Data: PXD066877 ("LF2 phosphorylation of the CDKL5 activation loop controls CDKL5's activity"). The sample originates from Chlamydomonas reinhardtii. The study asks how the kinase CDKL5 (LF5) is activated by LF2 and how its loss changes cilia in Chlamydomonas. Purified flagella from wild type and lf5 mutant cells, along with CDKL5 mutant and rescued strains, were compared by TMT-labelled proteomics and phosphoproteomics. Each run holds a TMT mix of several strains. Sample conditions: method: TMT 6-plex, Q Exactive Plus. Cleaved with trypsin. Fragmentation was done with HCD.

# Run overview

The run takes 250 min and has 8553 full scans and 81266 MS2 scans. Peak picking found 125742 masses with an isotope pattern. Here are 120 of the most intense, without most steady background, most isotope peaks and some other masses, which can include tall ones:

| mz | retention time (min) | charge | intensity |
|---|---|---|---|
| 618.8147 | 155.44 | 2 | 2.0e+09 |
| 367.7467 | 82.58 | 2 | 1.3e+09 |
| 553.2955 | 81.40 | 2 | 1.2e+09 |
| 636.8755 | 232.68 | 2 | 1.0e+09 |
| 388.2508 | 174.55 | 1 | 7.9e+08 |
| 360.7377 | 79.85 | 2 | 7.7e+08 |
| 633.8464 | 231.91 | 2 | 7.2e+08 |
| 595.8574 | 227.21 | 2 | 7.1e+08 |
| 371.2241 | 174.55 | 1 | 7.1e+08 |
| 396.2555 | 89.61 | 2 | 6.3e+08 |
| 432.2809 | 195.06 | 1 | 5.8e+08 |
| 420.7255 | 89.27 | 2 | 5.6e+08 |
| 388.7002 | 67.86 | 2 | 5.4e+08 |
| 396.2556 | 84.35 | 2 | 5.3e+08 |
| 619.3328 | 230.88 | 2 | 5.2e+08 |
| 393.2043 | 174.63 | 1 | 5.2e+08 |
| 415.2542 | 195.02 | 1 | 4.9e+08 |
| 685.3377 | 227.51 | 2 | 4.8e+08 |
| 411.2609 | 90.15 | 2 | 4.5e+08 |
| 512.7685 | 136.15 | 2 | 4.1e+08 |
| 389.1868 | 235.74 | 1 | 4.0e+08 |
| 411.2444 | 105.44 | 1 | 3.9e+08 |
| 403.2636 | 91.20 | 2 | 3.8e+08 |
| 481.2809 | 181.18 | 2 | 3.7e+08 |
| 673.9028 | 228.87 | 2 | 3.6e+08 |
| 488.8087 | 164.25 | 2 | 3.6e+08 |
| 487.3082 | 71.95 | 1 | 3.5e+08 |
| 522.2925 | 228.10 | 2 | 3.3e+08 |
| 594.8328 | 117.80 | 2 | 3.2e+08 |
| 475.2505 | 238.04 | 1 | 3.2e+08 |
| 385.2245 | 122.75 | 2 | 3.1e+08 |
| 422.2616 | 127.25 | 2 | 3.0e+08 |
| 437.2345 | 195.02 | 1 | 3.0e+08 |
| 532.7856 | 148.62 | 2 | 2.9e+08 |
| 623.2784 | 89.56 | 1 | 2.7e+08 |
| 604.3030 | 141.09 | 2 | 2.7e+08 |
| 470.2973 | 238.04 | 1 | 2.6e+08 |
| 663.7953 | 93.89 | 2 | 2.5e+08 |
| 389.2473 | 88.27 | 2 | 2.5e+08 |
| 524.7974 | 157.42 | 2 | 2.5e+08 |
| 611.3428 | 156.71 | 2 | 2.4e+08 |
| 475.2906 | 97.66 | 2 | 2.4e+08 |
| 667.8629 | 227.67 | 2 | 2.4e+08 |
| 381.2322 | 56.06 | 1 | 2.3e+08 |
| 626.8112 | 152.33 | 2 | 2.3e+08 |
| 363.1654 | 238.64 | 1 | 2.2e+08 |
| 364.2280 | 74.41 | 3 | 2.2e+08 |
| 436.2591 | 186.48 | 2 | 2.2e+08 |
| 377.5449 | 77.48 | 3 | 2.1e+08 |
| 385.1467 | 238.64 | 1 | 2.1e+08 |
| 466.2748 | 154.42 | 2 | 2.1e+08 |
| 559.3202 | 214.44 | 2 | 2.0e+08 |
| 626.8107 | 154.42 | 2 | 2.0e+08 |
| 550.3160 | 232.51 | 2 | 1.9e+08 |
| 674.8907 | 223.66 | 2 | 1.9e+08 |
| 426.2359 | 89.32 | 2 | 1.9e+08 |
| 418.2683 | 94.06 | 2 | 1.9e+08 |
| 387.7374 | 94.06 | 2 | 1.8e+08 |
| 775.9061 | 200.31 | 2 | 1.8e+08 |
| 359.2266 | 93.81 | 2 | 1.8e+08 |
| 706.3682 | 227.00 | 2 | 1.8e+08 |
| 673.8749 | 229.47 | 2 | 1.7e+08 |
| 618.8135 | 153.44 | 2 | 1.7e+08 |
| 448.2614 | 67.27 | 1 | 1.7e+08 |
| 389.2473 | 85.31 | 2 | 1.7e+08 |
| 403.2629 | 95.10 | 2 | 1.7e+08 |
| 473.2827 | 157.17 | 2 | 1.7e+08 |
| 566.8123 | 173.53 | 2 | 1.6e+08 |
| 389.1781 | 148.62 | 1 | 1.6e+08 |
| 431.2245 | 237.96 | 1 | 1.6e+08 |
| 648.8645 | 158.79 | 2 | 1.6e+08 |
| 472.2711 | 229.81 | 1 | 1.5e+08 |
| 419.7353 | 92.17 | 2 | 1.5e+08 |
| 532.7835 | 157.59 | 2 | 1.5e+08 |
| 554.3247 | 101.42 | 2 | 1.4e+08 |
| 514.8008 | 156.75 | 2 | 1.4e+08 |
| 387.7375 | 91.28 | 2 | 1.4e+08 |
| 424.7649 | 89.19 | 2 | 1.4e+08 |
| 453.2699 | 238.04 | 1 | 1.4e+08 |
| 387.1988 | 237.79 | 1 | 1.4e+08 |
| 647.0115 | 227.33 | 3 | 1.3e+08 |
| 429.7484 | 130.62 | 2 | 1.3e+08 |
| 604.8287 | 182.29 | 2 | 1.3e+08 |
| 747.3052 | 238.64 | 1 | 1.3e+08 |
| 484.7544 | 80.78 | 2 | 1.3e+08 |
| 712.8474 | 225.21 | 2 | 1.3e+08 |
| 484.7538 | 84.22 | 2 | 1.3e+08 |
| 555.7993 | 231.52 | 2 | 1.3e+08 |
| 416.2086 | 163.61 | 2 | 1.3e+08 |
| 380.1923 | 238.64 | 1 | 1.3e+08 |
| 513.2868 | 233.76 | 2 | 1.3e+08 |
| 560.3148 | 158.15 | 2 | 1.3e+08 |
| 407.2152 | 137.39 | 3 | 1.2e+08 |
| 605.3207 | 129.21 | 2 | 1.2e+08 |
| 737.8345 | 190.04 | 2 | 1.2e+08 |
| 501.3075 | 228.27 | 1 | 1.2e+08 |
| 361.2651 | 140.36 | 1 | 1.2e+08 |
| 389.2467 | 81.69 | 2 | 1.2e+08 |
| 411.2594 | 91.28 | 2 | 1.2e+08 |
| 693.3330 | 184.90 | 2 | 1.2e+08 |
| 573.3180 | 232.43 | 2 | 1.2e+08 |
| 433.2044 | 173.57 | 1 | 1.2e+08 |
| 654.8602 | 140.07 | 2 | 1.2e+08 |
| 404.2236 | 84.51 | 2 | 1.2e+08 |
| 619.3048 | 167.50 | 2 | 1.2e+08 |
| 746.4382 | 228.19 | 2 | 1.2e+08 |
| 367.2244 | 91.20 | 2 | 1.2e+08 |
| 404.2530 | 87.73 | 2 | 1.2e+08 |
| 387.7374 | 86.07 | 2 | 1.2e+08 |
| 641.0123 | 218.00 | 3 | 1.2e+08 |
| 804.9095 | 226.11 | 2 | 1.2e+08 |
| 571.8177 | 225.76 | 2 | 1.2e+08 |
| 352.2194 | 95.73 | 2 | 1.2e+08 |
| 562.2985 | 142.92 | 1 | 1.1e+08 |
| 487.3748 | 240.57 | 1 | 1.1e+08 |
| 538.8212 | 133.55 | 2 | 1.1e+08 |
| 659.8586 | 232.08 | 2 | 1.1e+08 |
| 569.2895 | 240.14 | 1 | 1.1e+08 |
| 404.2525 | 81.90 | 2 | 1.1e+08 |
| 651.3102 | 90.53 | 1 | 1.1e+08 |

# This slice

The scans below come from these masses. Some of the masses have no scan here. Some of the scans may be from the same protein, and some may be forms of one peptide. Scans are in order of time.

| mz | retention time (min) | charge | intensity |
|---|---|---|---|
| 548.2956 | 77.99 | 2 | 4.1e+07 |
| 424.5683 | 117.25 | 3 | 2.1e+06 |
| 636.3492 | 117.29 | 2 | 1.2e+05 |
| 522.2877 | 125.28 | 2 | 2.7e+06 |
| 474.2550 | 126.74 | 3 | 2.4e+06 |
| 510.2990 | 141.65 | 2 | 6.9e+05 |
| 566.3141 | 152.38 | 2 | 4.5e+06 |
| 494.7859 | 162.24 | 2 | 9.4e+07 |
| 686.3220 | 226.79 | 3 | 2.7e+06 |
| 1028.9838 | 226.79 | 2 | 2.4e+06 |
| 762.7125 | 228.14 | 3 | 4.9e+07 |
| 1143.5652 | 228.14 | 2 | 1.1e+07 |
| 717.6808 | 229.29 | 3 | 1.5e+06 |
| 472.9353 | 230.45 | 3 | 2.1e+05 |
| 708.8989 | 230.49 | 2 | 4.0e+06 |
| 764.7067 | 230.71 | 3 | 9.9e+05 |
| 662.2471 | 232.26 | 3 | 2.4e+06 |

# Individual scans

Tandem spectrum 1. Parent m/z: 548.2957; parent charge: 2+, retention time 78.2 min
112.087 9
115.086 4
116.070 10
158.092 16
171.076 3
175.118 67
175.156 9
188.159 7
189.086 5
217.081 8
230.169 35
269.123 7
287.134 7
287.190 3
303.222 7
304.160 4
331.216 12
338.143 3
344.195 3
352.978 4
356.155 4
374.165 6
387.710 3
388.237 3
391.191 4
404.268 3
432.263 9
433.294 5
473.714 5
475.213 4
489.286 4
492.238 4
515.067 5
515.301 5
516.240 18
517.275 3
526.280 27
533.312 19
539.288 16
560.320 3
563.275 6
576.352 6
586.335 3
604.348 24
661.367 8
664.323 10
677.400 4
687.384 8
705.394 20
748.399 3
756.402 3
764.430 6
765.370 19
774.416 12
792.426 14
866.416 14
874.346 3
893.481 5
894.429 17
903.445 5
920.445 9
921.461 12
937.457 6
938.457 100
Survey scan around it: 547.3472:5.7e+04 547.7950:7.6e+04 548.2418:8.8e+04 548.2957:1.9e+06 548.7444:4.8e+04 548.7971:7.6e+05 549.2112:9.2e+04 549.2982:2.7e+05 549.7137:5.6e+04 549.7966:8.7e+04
First choice: [TMT6plex]-TTTATSER
Probability correct: 99%
Could also be: none close
Peaks accounted for:
immonium R-NH3	112.087
y1-NH3	158.092
internal TS-H2O	171.076
y1	175.118
internal TS	189.086
internal SE	217.081
intact tag	230.169
y2-NH3	287.134
a1	303.222
y2	304.160
b1	331.216
y3-NH3	374.165
y3	391.191
a2	404.268
b2	432.263
y4-NH3	475.213
y4	492.238
b3-H2O	515.301
b3	533.312
p-H2O^2	539.288
y5	563.275
a4	576.352
b4-H2O	586.335
b4	604.348
y6	664.323
a5	677.400
b5-H2O	687.384
b5	705.394
a6	764.430
y7	765.370
b6-H2O	774.416
b6	792.426
b7	921.461

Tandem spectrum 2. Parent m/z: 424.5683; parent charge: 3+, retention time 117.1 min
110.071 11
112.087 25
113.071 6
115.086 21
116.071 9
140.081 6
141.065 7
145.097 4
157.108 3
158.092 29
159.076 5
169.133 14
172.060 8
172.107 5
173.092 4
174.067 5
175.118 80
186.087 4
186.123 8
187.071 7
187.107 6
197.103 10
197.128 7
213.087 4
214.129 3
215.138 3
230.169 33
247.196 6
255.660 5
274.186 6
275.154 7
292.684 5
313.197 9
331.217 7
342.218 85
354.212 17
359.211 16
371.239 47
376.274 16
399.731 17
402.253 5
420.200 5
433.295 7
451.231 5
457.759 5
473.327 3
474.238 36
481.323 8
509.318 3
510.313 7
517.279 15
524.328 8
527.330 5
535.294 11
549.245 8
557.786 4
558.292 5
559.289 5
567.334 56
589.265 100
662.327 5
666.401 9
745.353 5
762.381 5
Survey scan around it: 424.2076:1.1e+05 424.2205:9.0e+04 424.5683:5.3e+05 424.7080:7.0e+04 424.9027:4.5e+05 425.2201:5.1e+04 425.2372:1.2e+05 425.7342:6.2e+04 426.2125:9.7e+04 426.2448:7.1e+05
First choice: [TMT6plex]-EDDVGRPVR
Probability correct: 99%
Could also be: none close
Peaks accounted for:
immonium R-NH3	112.087
y1-H2O	157.108
y1-NH3	158.092
internal PV-CO	169.133
y1	175.118
y3^2	186.123
internal PV	197.128
internal GR	214.129
intact tag	230.169
y4-NH3^2	255.660
y2	274.186
y5^2	292.684
internal VGR	313.197
a1	331.217
y6^2	342.218
y3-NH3	354.212
b1	359.211
y3	371.239
y7^2	399.731
b6^2	451.231
b2	474.238
y4-NH3	510.313
y5-NH3	567.334
b3	589.265
y6-NH3	666.401
b5	745.353

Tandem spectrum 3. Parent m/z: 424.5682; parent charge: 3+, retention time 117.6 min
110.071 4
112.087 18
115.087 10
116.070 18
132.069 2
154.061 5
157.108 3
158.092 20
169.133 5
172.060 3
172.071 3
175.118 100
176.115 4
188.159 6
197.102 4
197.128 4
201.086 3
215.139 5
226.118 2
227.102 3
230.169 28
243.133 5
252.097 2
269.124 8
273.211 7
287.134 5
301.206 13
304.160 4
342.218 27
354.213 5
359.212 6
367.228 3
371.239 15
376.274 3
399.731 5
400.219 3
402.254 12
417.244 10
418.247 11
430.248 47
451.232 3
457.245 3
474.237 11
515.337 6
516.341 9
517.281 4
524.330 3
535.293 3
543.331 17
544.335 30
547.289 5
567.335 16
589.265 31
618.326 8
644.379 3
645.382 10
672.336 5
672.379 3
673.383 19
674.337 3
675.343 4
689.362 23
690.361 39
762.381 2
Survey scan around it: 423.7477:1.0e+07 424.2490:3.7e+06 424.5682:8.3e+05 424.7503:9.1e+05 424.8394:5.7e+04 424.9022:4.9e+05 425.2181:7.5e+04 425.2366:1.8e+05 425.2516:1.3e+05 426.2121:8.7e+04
Same precursor as scan 2. The peaks in common include that scan's b1, b2, b3, b6^2, y1, y3, y6^2 and y7^2.
First choice: [TMT6plex]-EDDVGRPVR
Probability correct: 99%
Could also be: none close
Peaks accounted for:
immonium R-NH3	112.087
y1-H2O	157.108
y1-NH3	158.092
y1	175.118
intact tag	230.169
y6^2	342.218
y3-NH3	354.213
b1	359.212
y3	371.239
y7^2	399.731
b6^2	451.232
y8^2	457.245
b2	474.237
y5-NH3	567.335
b3	589.265

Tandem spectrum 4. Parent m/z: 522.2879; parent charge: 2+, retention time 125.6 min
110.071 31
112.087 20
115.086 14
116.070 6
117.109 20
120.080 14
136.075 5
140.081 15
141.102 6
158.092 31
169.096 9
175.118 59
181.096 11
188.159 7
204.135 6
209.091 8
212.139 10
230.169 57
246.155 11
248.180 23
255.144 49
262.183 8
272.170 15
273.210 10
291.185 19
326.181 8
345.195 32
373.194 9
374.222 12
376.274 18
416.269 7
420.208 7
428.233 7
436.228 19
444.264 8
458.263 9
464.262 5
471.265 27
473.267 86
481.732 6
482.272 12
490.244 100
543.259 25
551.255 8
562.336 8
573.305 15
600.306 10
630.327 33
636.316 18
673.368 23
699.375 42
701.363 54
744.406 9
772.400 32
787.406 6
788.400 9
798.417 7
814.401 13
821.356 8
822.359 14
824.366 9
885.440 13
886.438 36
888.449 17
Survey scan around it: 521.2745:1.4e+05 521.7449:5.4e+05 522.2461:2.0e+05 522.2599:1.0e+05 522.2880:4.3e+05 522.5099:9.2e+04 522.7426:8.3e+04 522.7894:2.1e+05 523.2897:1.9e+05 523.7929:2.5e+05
First choice: [TMT6plex]-DVEGAAPR
Probability correct: 99%
Could also be: none close
Peaks accounted for:
immonium R-NH3	112.087
y1-NH3	158.092
y1	175.118
intact tag	230.169
y2-NH3	255.144
y2	272.170
y3-NH3	326.181
b1	345.195
a2	416.269
b2	444.264
y5	471.265
b3	573.305
y6	600.306
b4	630.327
a5	673.368
y7	699.375
b5	701.363
a6	744.406
b6	772.400

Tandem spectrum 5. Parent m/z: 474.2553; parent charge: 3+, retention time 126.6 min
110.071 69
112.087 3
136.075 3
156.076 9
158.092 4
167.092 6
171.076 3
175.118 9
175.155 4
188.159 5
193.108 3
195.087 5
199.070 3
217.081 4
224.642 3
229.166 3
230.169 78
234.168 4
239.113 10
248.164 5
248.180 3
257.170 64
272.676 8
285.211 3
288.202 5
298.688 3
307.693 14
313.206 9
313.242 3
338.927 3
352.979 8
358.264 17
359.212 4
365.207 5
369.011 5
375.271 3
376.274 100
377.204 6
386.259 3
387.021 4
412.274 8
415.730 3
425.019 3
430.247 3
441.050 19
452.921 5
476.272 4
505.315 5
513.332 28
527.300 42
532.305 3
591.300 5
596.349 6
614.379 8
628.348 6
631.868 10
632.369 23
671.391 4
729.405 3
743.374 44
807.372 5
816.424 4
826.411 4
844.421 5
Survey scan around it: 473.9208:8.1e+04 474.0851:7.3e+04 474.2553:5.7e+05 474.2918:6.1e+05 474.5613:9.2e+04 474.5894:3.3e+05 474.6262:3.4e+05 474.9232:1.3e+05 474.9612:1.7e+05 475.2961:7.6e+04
First choice: [TMT6plex]-M[Oxidation]VDTDTHK[TMT6plex]
Probability correct: 99%
Could also be: none close
Peaks accounted for:
immonium H	110.071
internal DT-H2O	199.070
internal DT	217.081
intact tag	230.169
internal TH	239.113
y2^2	257.170
y3-H2O^2	298.688
y3^2	307.693
y1-H2O	358.264
y4^2	365.207
y1	376.274
b1	377.204
b2-CH4SO	412.274
y5^2	415.730
p-CH4SO^3	452.921
b2	476.272
y2	513.332
b3-CH4SO	527.300
b3	591.300
y3	614.379
b4-CH4SO	628.348
y4	729.405
b5-CH4SO	743.374
b5	807.372
b6-CH4SO	844.421

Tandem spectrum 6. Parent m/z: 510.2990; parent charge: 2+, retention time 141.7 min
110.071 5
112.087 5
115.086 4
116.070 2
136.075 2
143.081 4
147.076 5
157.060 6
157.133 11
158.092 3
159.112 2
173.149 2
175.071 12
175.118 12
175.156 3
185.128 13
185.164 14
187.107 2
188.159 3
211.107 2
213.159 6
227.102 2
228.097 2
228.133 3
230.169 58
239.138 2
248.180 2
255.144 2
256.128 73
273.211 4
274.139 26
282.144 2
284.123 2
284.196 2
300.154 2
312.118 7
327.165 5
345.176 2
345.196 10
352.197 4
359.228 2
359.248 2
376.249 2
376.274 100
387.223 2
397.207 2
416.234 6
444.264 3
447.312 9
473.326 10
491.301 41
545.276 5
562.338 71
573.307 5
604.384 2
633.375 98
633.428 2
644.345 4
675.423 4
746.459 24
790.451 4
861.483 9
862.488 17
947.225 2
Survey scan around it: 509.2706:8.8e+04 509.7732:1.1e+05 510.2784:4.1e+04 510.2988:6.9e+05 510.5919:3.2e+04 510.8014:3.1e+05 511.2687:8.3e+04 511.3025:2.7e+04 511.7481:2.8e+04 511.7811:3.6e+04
First choice: SSVIAADK[TMT6plex]
Probability correct: 99%
Could also be: none close
Peaks accounted for:
internal AA-CO	115.086
internal AA	143.081
a2	147.076
b2-H2O	157.060
internal IA-CO	157.133
internal SV-CO	159.112
b2	175.071
internal IA	185.128
internal VI-CO	185.164
internal SV	187.107
internal VI	213.159
intact tag	230.169
b3-H2O	256.128
b3	274.139
internal VIA	284.196
a4	359.228
y1-NH3	359.248
y1	376.274
b4	387.223
y2	491.301
y3	562.338
y4	633.375
y5	746.459

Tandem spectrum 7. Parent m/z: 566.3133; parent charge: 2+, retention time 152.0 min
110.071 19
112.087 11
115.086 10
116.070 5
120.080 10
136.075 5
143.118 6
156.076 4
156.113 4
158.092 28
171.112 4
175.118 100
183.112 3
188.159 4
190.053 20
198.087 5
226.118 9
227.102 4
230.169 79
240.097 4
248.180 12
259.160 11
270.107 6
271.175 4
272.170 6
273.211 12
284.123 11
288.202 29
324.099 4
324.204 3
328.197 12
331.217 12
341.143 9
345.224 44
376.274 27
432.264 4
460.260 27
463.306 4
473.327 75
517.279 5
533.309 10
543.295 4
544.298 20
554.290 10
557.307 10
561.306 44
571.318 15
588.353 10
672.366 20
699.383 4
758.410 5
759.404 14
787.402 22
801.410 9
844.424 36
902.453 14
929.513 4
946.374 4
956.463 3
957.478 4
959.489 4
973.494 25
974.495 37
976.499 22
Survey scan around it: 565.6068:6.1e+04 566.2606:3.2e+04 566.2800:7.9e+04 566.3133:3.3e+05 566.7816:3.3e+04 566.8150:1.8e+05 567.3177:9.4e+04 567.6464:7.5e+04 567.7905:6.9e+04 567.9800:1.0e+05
First choice: [TMT6plex]-TETPEGLR
Probability correct: 99%
Could also be: none close
Peaks accounted for:
immonium R-NH3	112.087
internal GL-CO	143.118
y1-NH3	158.092
internal GL	171.112
y1	175.118
internal PE	227.102
intact tag	230.169
y2-NH3	271.175
internal PEG	284.123
y2	288.202
y3-NH3	328.197
b1	331.217
y3	345.224
a2	432.264
b2	460.260
a3	533.309
b3-H2O	543.295
y5-NH3	554.290
p-H2O^2	557.307
b3	561.306
y5	571.318
y6	672.366
a5	759.404
b5	787.402
y7	801.410
b6	844.424

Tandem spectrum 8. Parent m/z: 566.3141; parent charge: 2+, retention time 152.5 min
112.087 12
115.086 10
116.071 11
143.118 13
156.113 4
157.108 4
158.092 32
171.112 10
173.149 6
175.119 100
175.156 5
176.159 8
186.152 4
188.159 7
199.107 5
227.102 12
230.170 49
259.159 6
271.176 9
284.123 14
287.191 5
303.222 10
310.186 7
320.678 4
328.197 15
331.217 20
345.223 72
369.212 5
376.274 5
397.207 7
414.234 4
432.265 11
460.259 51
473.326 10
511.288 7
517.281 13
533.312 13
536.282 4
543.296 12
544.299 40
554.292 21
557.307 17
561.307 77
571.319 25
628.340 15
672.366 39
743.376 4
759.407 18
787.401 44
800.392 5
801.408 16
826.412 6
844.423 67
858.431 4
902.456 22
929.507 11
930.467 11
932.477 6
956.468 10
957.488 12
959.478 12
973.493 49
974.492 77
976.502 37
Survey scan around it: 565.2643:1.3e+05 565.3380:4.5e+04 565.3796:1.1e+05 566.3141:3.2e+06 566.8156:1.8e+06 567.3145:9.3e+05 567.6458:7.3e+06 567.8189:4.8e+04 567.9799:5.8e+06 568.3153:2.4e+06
The same precursor as scan 7. Shared peaks include that scan's b3, b5, b6, y1, y3, y5, y6 and y7.
First choice: [TMT6plex]-TETPEGLR
Probability correct: 99%
Could also be: none close
Peaks accounted for:
immonium R-NH3	112.087
internal GL-CO	143.118
y1-H2O	157.108
y1-NH3	158.092
internal GL	171.112
y1	175.119
internal TP	199.107
internal PE	227.102
intact tag	230.170
y2-NH3	271.176
internal PEG	284.123
a1	303.222
y3-NH3	328.197
b1	331.217
y3	345.223
internal PEGL	397.207
a2	432.265
b2	460.259
a3	533.312
b3-H2O	543.296
y5-NH3	554.292
p-H2O^2	557.307
b3	561.307
y5	571.319
y6	672.366
a5	759.407
b5	787.401
y7	801.408
b6-H2O	826.412
b6	844.423

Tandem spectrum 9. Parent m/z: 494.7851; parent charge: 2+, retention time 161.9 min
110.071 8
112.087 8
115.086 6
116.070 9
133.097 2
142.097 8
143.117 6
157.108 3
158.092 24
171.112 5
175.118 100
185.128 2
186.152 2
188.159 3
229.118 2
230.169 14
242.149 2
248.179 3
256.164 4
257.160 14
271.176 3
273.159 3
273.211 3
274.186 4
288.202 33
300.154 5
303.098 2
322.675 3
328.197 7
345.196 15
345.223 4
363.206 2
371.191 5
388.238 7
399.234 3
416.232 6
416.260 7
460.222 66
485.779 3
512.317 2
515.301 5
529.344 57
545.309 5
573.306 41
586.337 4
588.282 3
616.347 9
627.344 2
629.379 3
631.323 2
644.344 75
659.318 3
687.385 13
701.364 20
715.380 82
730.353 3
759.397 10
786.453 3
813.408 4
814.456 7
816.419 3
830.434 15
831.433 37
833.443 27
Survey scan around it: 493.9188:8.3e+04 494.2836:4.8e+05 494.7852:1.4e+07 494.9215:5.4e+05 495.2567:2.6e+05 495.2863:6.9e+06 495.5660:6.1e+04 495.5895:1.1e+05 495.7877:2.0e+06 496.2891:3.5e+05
First choice: [TMT6plex]-DDIAAVR
Probability correct: 99%
Could also be: none close
Peaks accounted for:
immonium R-NH3	112.087
internal AV-CO	143.117
y1-H2O	157.108
y1-NH3	158.092
internal AV	171.112
y1	175.118
internal IA	185.128
internal DI	229.118
intact tag	230.169
internal AAV	242.149
internal IAA	256.164
y2-NH3	257.160
y2	274.186
internal DIA	300.154
y3-NH3	328.197
b1	345.196
y3	345.223
internal DIAA	371.191
y4-NH3	399.234
y4	416.260
b2	460.222
p-H2O^2	485.779
y5-NH3	512.317
y5	529.344
a3	545.309
b3	573.306
a4	616.347
y6-NH3	627.344
b4	644.344
a5	687.385
b5	715.380

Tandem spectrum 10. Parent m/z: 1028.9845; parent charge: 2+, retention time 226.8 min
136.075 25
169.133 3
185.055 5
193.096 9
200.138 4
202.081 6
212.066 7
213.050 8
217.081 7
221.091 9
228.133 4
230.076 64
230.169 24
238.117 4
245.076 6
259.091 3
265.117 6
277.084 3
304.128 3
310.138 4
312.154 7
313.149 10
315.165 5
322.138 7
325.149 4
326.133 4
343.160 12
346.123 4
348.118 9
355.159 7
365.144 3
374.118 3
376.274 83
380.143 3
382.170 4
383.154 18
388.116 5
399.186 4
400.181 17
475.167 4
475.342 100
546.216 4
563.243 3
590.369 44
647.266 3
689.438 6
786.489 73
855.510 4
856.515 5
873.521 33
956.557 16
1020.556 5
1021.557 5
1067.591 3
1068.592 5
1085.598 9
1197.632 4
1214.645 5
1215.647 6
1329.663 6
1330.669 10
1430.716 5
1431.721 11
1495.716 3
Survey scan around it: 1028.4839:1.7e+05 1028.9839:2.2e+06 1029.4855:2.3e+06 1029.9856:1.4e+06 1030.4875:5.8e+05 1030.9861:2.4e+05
First choice: DNLGYTDEEM[Oxidation]SPVDVK[TMT6plex]
Probability correct: 99%
Could also be: none close
Peaks accounted for:
immonium Y	136.075
internal GY-CO	193.096
internal NL-CO	200.138
a2	202.081
b2-H2O	212.066
b2-NH3	213.050
internal TD	217.081
internal GY	221.091
internal NL	228.133
b2	230.076
intact tag	230.169
internal DE	245.076
internal EE	259.091
internal YT	265.117
internal EM[Oxidation]	277.084
internal GYT-H2O	304.128
internal PVD	312.154
a3	315.165
internal GYT	322.138
b3-H2O	325.149
b3-NH3	326.133
b3	343.160
internal TDE	346.123
internal DEE	374.118
y1	376.274
internal YTD	380.143
b4-H2O	382.170
b4-NH3	383.154
internal SPVD	399.186
b4	400.181
internal TDEE	475.167
y2	475.342
b5-NH3	546.216
b5	563.243
y3	590.369
b6-NH3	647.266
y4	689.438
y5	786.489
y6-H2O	855.510
y6	873.521
y7-CH4SO	956.557
y7	1020.556
y7 M+1	1021.557
y8-CH4SO	1085.598
y9-CH4SO	1214.645
y9-CH4SO M+1	1215.647
y10-CH4SO	1329.663
y10-CH4SO M+1	1330.669
y11-CH4SO	1430.716

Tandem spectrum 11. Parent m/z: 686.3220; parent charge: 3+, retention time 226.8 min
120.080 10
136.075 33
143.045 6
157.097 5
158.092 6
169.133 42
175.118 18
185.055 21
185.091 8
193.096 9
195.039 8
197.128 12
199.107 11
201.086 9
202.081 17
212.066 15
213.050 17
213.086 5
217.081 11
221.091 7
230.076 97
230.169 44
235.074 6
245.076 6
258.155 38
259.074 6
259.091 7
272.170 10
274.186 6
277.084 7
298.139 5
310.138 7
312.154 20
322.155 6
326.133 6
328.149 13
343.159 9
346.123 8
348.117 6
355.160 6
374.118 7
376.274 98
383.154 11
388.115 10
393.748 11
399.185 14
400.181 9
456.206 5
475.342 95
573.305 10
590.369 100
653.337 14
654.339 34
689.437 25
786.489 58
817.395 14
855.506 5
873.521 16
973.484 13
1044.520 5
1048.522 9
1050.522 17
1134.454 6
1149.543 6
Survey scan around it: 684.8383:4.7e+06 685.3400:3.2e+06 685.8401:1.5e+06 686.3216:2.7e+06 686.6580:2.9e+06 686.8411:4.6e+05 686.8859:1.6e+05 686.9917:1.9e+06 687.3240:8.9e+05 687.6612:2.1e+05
The same neutral mass as scan 10, in a different charge state and at about the same time. The peaks in common include scan 10's b3, b4, y1, y2, y3, y4, y5 and y6.
First choice: DNLGYTDEEM[Oxidation]SPVDVK[TMT6plex]
Probability correct: 99%
Could also be: none close
Peaks accounted for:
immonium Y	136.075
internal SP-CO	157.097
internal PV-CO	169.133
internal SP	185.091
internal GY-CO	193.096
internal PV	197.128
a2	202.081
b2-H2O	212.066
b2-NH3	213.050
internal TD	217.081
internal GY	221.091
b2	230.076
intact tag	230.169
internal M[Oxidation]S	235.074
internal DE	245.076
internal EM[Oxidation]-H2O	259.074
internal EE	259.091
internal EM[Oxidation]	277.084
internal PVD	312.154
b3-NH3	326.133
b3	343.159
internal TDE	346.123
internal DEE	374.118
y1	376.274
b4-NH3	383.154
y5^2	393.748
internal SPVD	399.185
b4	400.181
y2	475.342
y3	590.369
y4	689.437
y5	786.489
y6-H2O	855.506
y6	873.521

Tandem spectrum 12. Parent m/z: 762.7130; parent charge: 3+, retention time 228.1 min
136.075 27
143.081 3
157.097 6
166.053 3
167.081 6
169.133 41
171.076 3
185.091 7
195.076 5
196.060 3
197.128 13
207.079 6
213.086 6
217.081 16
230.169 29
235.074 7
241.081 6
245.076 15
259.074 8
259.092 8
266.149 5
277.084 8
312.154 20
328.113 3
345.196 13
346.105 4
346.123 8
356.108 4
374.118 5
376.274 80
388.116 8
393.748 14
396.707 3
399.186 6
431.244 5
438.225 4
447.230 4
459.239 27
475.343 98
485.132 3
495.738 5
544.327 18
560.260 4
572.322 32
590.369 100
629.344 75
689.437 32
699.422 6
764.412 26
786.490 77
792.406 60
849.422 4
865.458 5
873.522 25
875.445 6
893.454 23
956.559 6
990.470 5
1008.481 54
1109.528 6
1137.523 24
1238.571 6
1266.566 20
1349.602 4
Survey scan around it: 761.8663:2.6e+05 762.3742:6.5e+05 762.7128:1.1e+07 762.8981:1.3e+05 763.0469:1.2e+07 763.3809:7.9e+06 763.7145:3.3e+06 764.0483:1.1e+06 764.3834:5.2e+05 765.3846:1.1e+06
Relative to scan 10, this peptide measures about 229.16 Da heavier. The peaks in common include that scan's y1, y2, y3, y4, y5 and y6. Shifted by that mass: scan 10's b2 to 459.239, b3 to 572.322, b4 to 629.344, b5 to 792.406.
First choice: [TMT6plex]-DNLGYTDEEM[Oxidation]SPVDVK[TMT6plex]
Probability correct: 99%
Could also be: none close
Peaks accounted for:
immonium Y	136.075
internal SP-CO	157.097
internal SP-H2O	167.081
internal PV-CO	169.133
internal SP	185.091
internal PV	197.128
internal M[Oxidation]S-CO	207.079
internal TD	217.081
intact tag	230.169
internal M[Oxidation]S	235.074
internal EE-H2O	241.081
internal DE	245.076
internal EM[Oxidation]-H2O	259.074
internal EE	259.092
internal EM[Oxidation]	277.084
internal PVD	312.154
internal TDE-H2O	328.113
b1	345.196
internal TDE	346.123
internal DEE-H2O	356.108
internal DEE	374.118
y1	376.274
y5^2	393.748
internal SPVD	399.186
a2	431.244
b2	459.239
y2	475.343
a3	544.327
b3	572.322
y3	590.369
b4	629.344
y4	689.437
a5	764.412
y5	786.490
b5	792.406
a6	865.458
y6	873.522
b6-H2O	875.445
b6	893.454
y7-CH4SO	956.559
b7-H2O	990.470
b7	1008.481
a8	1109.528
b8	1137.523
a9	1238.571
b9	1266.566
b10-CH4SO	1349.602

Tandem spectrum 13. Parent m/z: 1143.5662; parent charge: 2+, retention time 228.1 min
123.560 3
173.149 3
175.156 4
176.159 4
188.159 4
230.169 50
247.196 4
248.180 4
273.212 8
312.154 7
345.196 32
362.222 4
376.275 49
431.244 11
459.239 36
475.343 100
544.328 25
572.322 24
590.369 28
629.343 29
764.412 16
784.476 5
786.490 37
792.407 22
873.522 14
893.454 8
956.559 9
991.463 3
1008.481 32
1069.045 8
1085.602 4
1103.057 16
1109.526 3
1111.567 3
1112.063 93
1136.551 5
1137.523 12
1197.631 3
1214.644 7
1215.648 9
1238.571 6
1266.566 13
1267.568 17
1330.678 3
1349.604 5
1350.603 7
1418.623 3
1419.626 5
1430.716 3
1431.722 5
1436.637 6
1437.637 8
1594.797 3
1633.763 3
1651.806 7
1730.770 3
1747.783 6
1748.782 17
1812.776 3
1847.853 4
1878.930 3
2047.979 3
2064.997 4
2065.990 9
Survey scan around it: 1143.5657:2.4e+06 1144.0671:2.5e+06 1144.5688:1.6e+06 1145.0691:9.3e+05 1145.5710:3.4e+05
The same neutral mass as scan 12, at another charge and at about the same time. Recurring here: that scan's b7, b8, b9, y1, y2, y3, y5 and y6.
First choice: [TMT6plex]-DNLGYTDEEM[Oxidation]SPVDVK[TMT6plex]
Probability correct: 99%
Could also be: none close
Peaks accounted for:
intact tag	230.169
internal PVD	312.154
b1	345.196
y1	376.275
a2	431.244
b2	459.239
y2	475.343
a3	544.328
b3	572.322
y3	590.369
b4	629.343
a5	764.412
y5	786.490
b5	792.407
y6	873.522
b6	893.454
y7-CH4SO	956.559
b7-NH3	991.463
b7	1008.481
y8-CH4SO	1085.602
a8	1109.526
p-CH4SO^2	1111.567
b8	1137.523
y9-CH4SO	1214.644
y9-CH4SO M+1	1215.648
a9	1238.571
b9	1266.566
b9 M+1	1267.568
b10-CH4SO	1349.604
b10-CH4SO M+1	1350.603
y11-CH4SO	1430.716
y11-CH4SO M+1	1431.722
b11-CH4SO	1436.637
b11-CH4SO M+1	1437.637
b14-CH4SO	1747.783

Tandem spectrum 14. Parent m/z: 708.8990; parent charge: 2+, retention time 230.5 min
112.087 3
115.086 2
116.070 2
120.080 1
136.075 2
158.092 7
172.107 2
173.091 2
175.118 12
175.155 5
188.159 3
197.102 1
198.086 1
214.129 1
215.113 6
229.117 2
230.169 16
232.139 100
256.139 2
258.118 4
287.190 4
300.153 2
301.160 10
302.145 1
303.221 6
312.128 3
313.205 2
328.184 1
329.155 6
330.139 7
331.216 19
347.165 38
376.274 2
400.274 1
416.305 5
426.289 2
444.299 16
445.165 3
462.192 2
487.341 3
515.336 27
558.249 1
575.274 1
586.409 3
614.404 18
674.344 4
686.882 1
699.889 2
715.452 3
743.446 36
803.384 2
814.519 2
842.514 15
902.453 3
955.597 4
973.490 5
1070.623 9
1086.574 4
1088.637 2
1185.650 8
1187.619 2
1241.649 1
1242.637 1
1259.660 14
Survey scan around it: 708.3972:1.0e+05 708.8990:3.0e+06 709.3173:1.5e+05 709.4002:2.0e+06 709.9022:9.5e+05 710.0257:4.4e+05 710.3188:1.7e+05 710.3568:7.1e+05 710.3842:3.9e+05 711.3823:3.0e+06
First choice: [TMT6plex]-TIAVEVLDN[Deamidated]GR
Probability correct: 99%
Could also be: none close
Peaks accounted for:
immonium R-NH3	112.087
y1-NH3	158.092
y1	175.118
y2-H2O	214.129
y2-NH3	215.113
internal VE	229.117
intact tag	230.169
y2	232.139
internal AVE	300.153
a1	303.221
internal VEV	328.184
y3-H2O	329.155
y3-NH3	330.139
b1	331.216
y3	347.165
a2	416.305
b2-H2O	426.289
b2	444.299
y4-NH3	445.165
y4	462.192
a3	487.341
b3	515.336
y5-NH3	558.249
y5	575.274
a4	586.409
b4	614.404
y6	674.344
p-H2O^2	699.889
a5	715.452
b5	743.446
y7	803.384
a6	814.519
b6	842.514
y8	902.453
b7	955.597
y9	973.490
b8	1070.623
y10	1086.574
b9	1185.650

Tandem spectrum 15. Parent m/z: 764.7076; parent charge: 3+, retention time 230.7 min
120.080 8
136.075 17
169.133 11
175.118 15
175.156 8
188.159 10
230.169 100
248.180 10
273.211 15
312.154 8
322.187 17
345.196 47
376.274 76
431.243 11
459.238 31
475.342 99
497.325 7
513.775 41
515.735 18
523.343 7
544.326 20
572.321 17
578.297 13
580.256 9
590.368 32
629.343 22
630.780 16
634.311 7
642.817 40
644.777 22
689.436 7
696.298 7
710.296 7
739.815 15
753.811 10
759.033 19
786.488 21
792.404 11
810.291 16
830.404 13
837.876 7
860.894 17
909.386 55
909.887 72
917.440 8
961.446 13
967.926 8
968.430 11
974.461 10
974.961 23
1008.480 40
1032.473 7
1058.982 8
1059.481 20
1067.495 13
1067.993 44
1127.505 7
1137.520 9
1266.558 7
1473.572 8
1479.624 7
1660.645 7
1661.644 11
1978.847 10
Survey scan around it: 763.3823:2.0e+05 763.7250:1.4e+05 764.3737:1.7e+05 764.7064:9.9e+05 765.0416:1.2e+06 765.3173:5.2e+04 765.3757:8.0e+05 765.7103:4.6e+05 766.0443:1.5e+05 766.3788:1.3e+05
First choice: not identified

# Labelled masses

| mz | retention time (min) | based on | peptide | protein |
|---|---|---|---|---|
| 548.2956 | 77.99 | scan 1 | [TMT6plex]-TTTATSER | Pherophorin-C3 protein (Q3HTK4) |
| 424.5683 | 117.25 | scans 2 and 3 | [TMT6plex]-EDDVGRPVR | Uncharacterized protein (A0A2K3CWN0) |
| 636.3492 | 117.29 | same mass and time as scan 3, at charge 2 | [TMT6plex]-EDDVGRPVR | Uncharacterized protein (A0A2K3CWN0) |
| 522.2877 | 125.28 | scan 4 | [TMT6plex]-DVEGAAPR | Uncharacterized protein (A0A2K3CWN0) |
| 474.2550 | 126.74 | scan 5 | [TMT6plex]-M[Oxidation]VDTDTHK[TMT6plex] | RIB72 protein (Q8LKK4) |
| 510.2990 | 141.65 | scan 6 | SSVIAADK[TMT6plex] | RIB72 protein (Q8LKK4) |
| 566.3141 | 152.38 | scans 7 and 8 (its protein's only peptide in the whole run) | [TMT6plex]-TETPEGLR | Ysc84 actin-binding domain-containing protein (A0A2K3D6V3) (rests on one peptide) |
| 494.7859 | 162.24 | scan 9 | [TMT6plex]-DDIAAVR | Uncharacterized protein (A0A2K3CWN0) |
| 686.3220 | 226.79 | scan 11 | DNLGYTDEEM[Oxidation]SPVDVK[TMT6plex] | RIB72 protein (Q8LKK4) |
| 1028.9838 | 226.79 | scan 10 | DNLGYTDEEM[Oxidation]SPVDVK[TMT6plex] | RIB72 protein (Q8LKK4) |
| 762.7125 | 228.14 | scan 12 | [TMT6plex]-DNLGYTDEEM[Oxidation]SPVDVK[TMT6plex] | RIB72 protein (Q8LKK4) |
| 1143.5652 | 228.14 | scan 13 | [TMT6plex]-DNLGYTDEEM[Oxidation]SPVDVK[TMT6plex] | RIB72 protein (Q8LKK4) |
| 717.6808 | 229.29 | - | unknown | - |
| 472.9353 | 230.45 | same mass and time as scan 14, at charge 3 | [TMT6plex]-TIAVEVLDN[Deamidated]GR | Pherophorin-C3 protein (Q3HTK4) |
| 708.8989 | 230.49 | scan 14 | [TMT6plex]-TIAVEVLDN[Deamidated]GR | Pherophorin-C3 protein (Q3HTK4) |
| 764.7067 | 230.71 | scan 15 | unknown | - |
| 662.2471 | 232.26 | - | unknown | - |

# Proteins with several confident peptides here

- Scans 1 and 14: 2 peptides of Pherophorin-C3 protein (CHLRE_06g278162v5, Q3HTK4). These scans cover residues 127-137 and 305-312 of its 443 residues.
- Scans 2, 3, 4 and 9: 3 peptides of Uncharacterized protein (CHLRE_15g640000v5, A0A2K3CWN0). These scans cover residues 41-49, 99-106 and 1204-1210 of its 1213 residues.
- Scans 5, 6, 10, 11, 12 and 13: 3 peptides of RIB72 protein (CHLRE_02g091700v5, Q8LKK4). These scans cover residues 381-396, 452-459 and 575-582 of its 635 residues.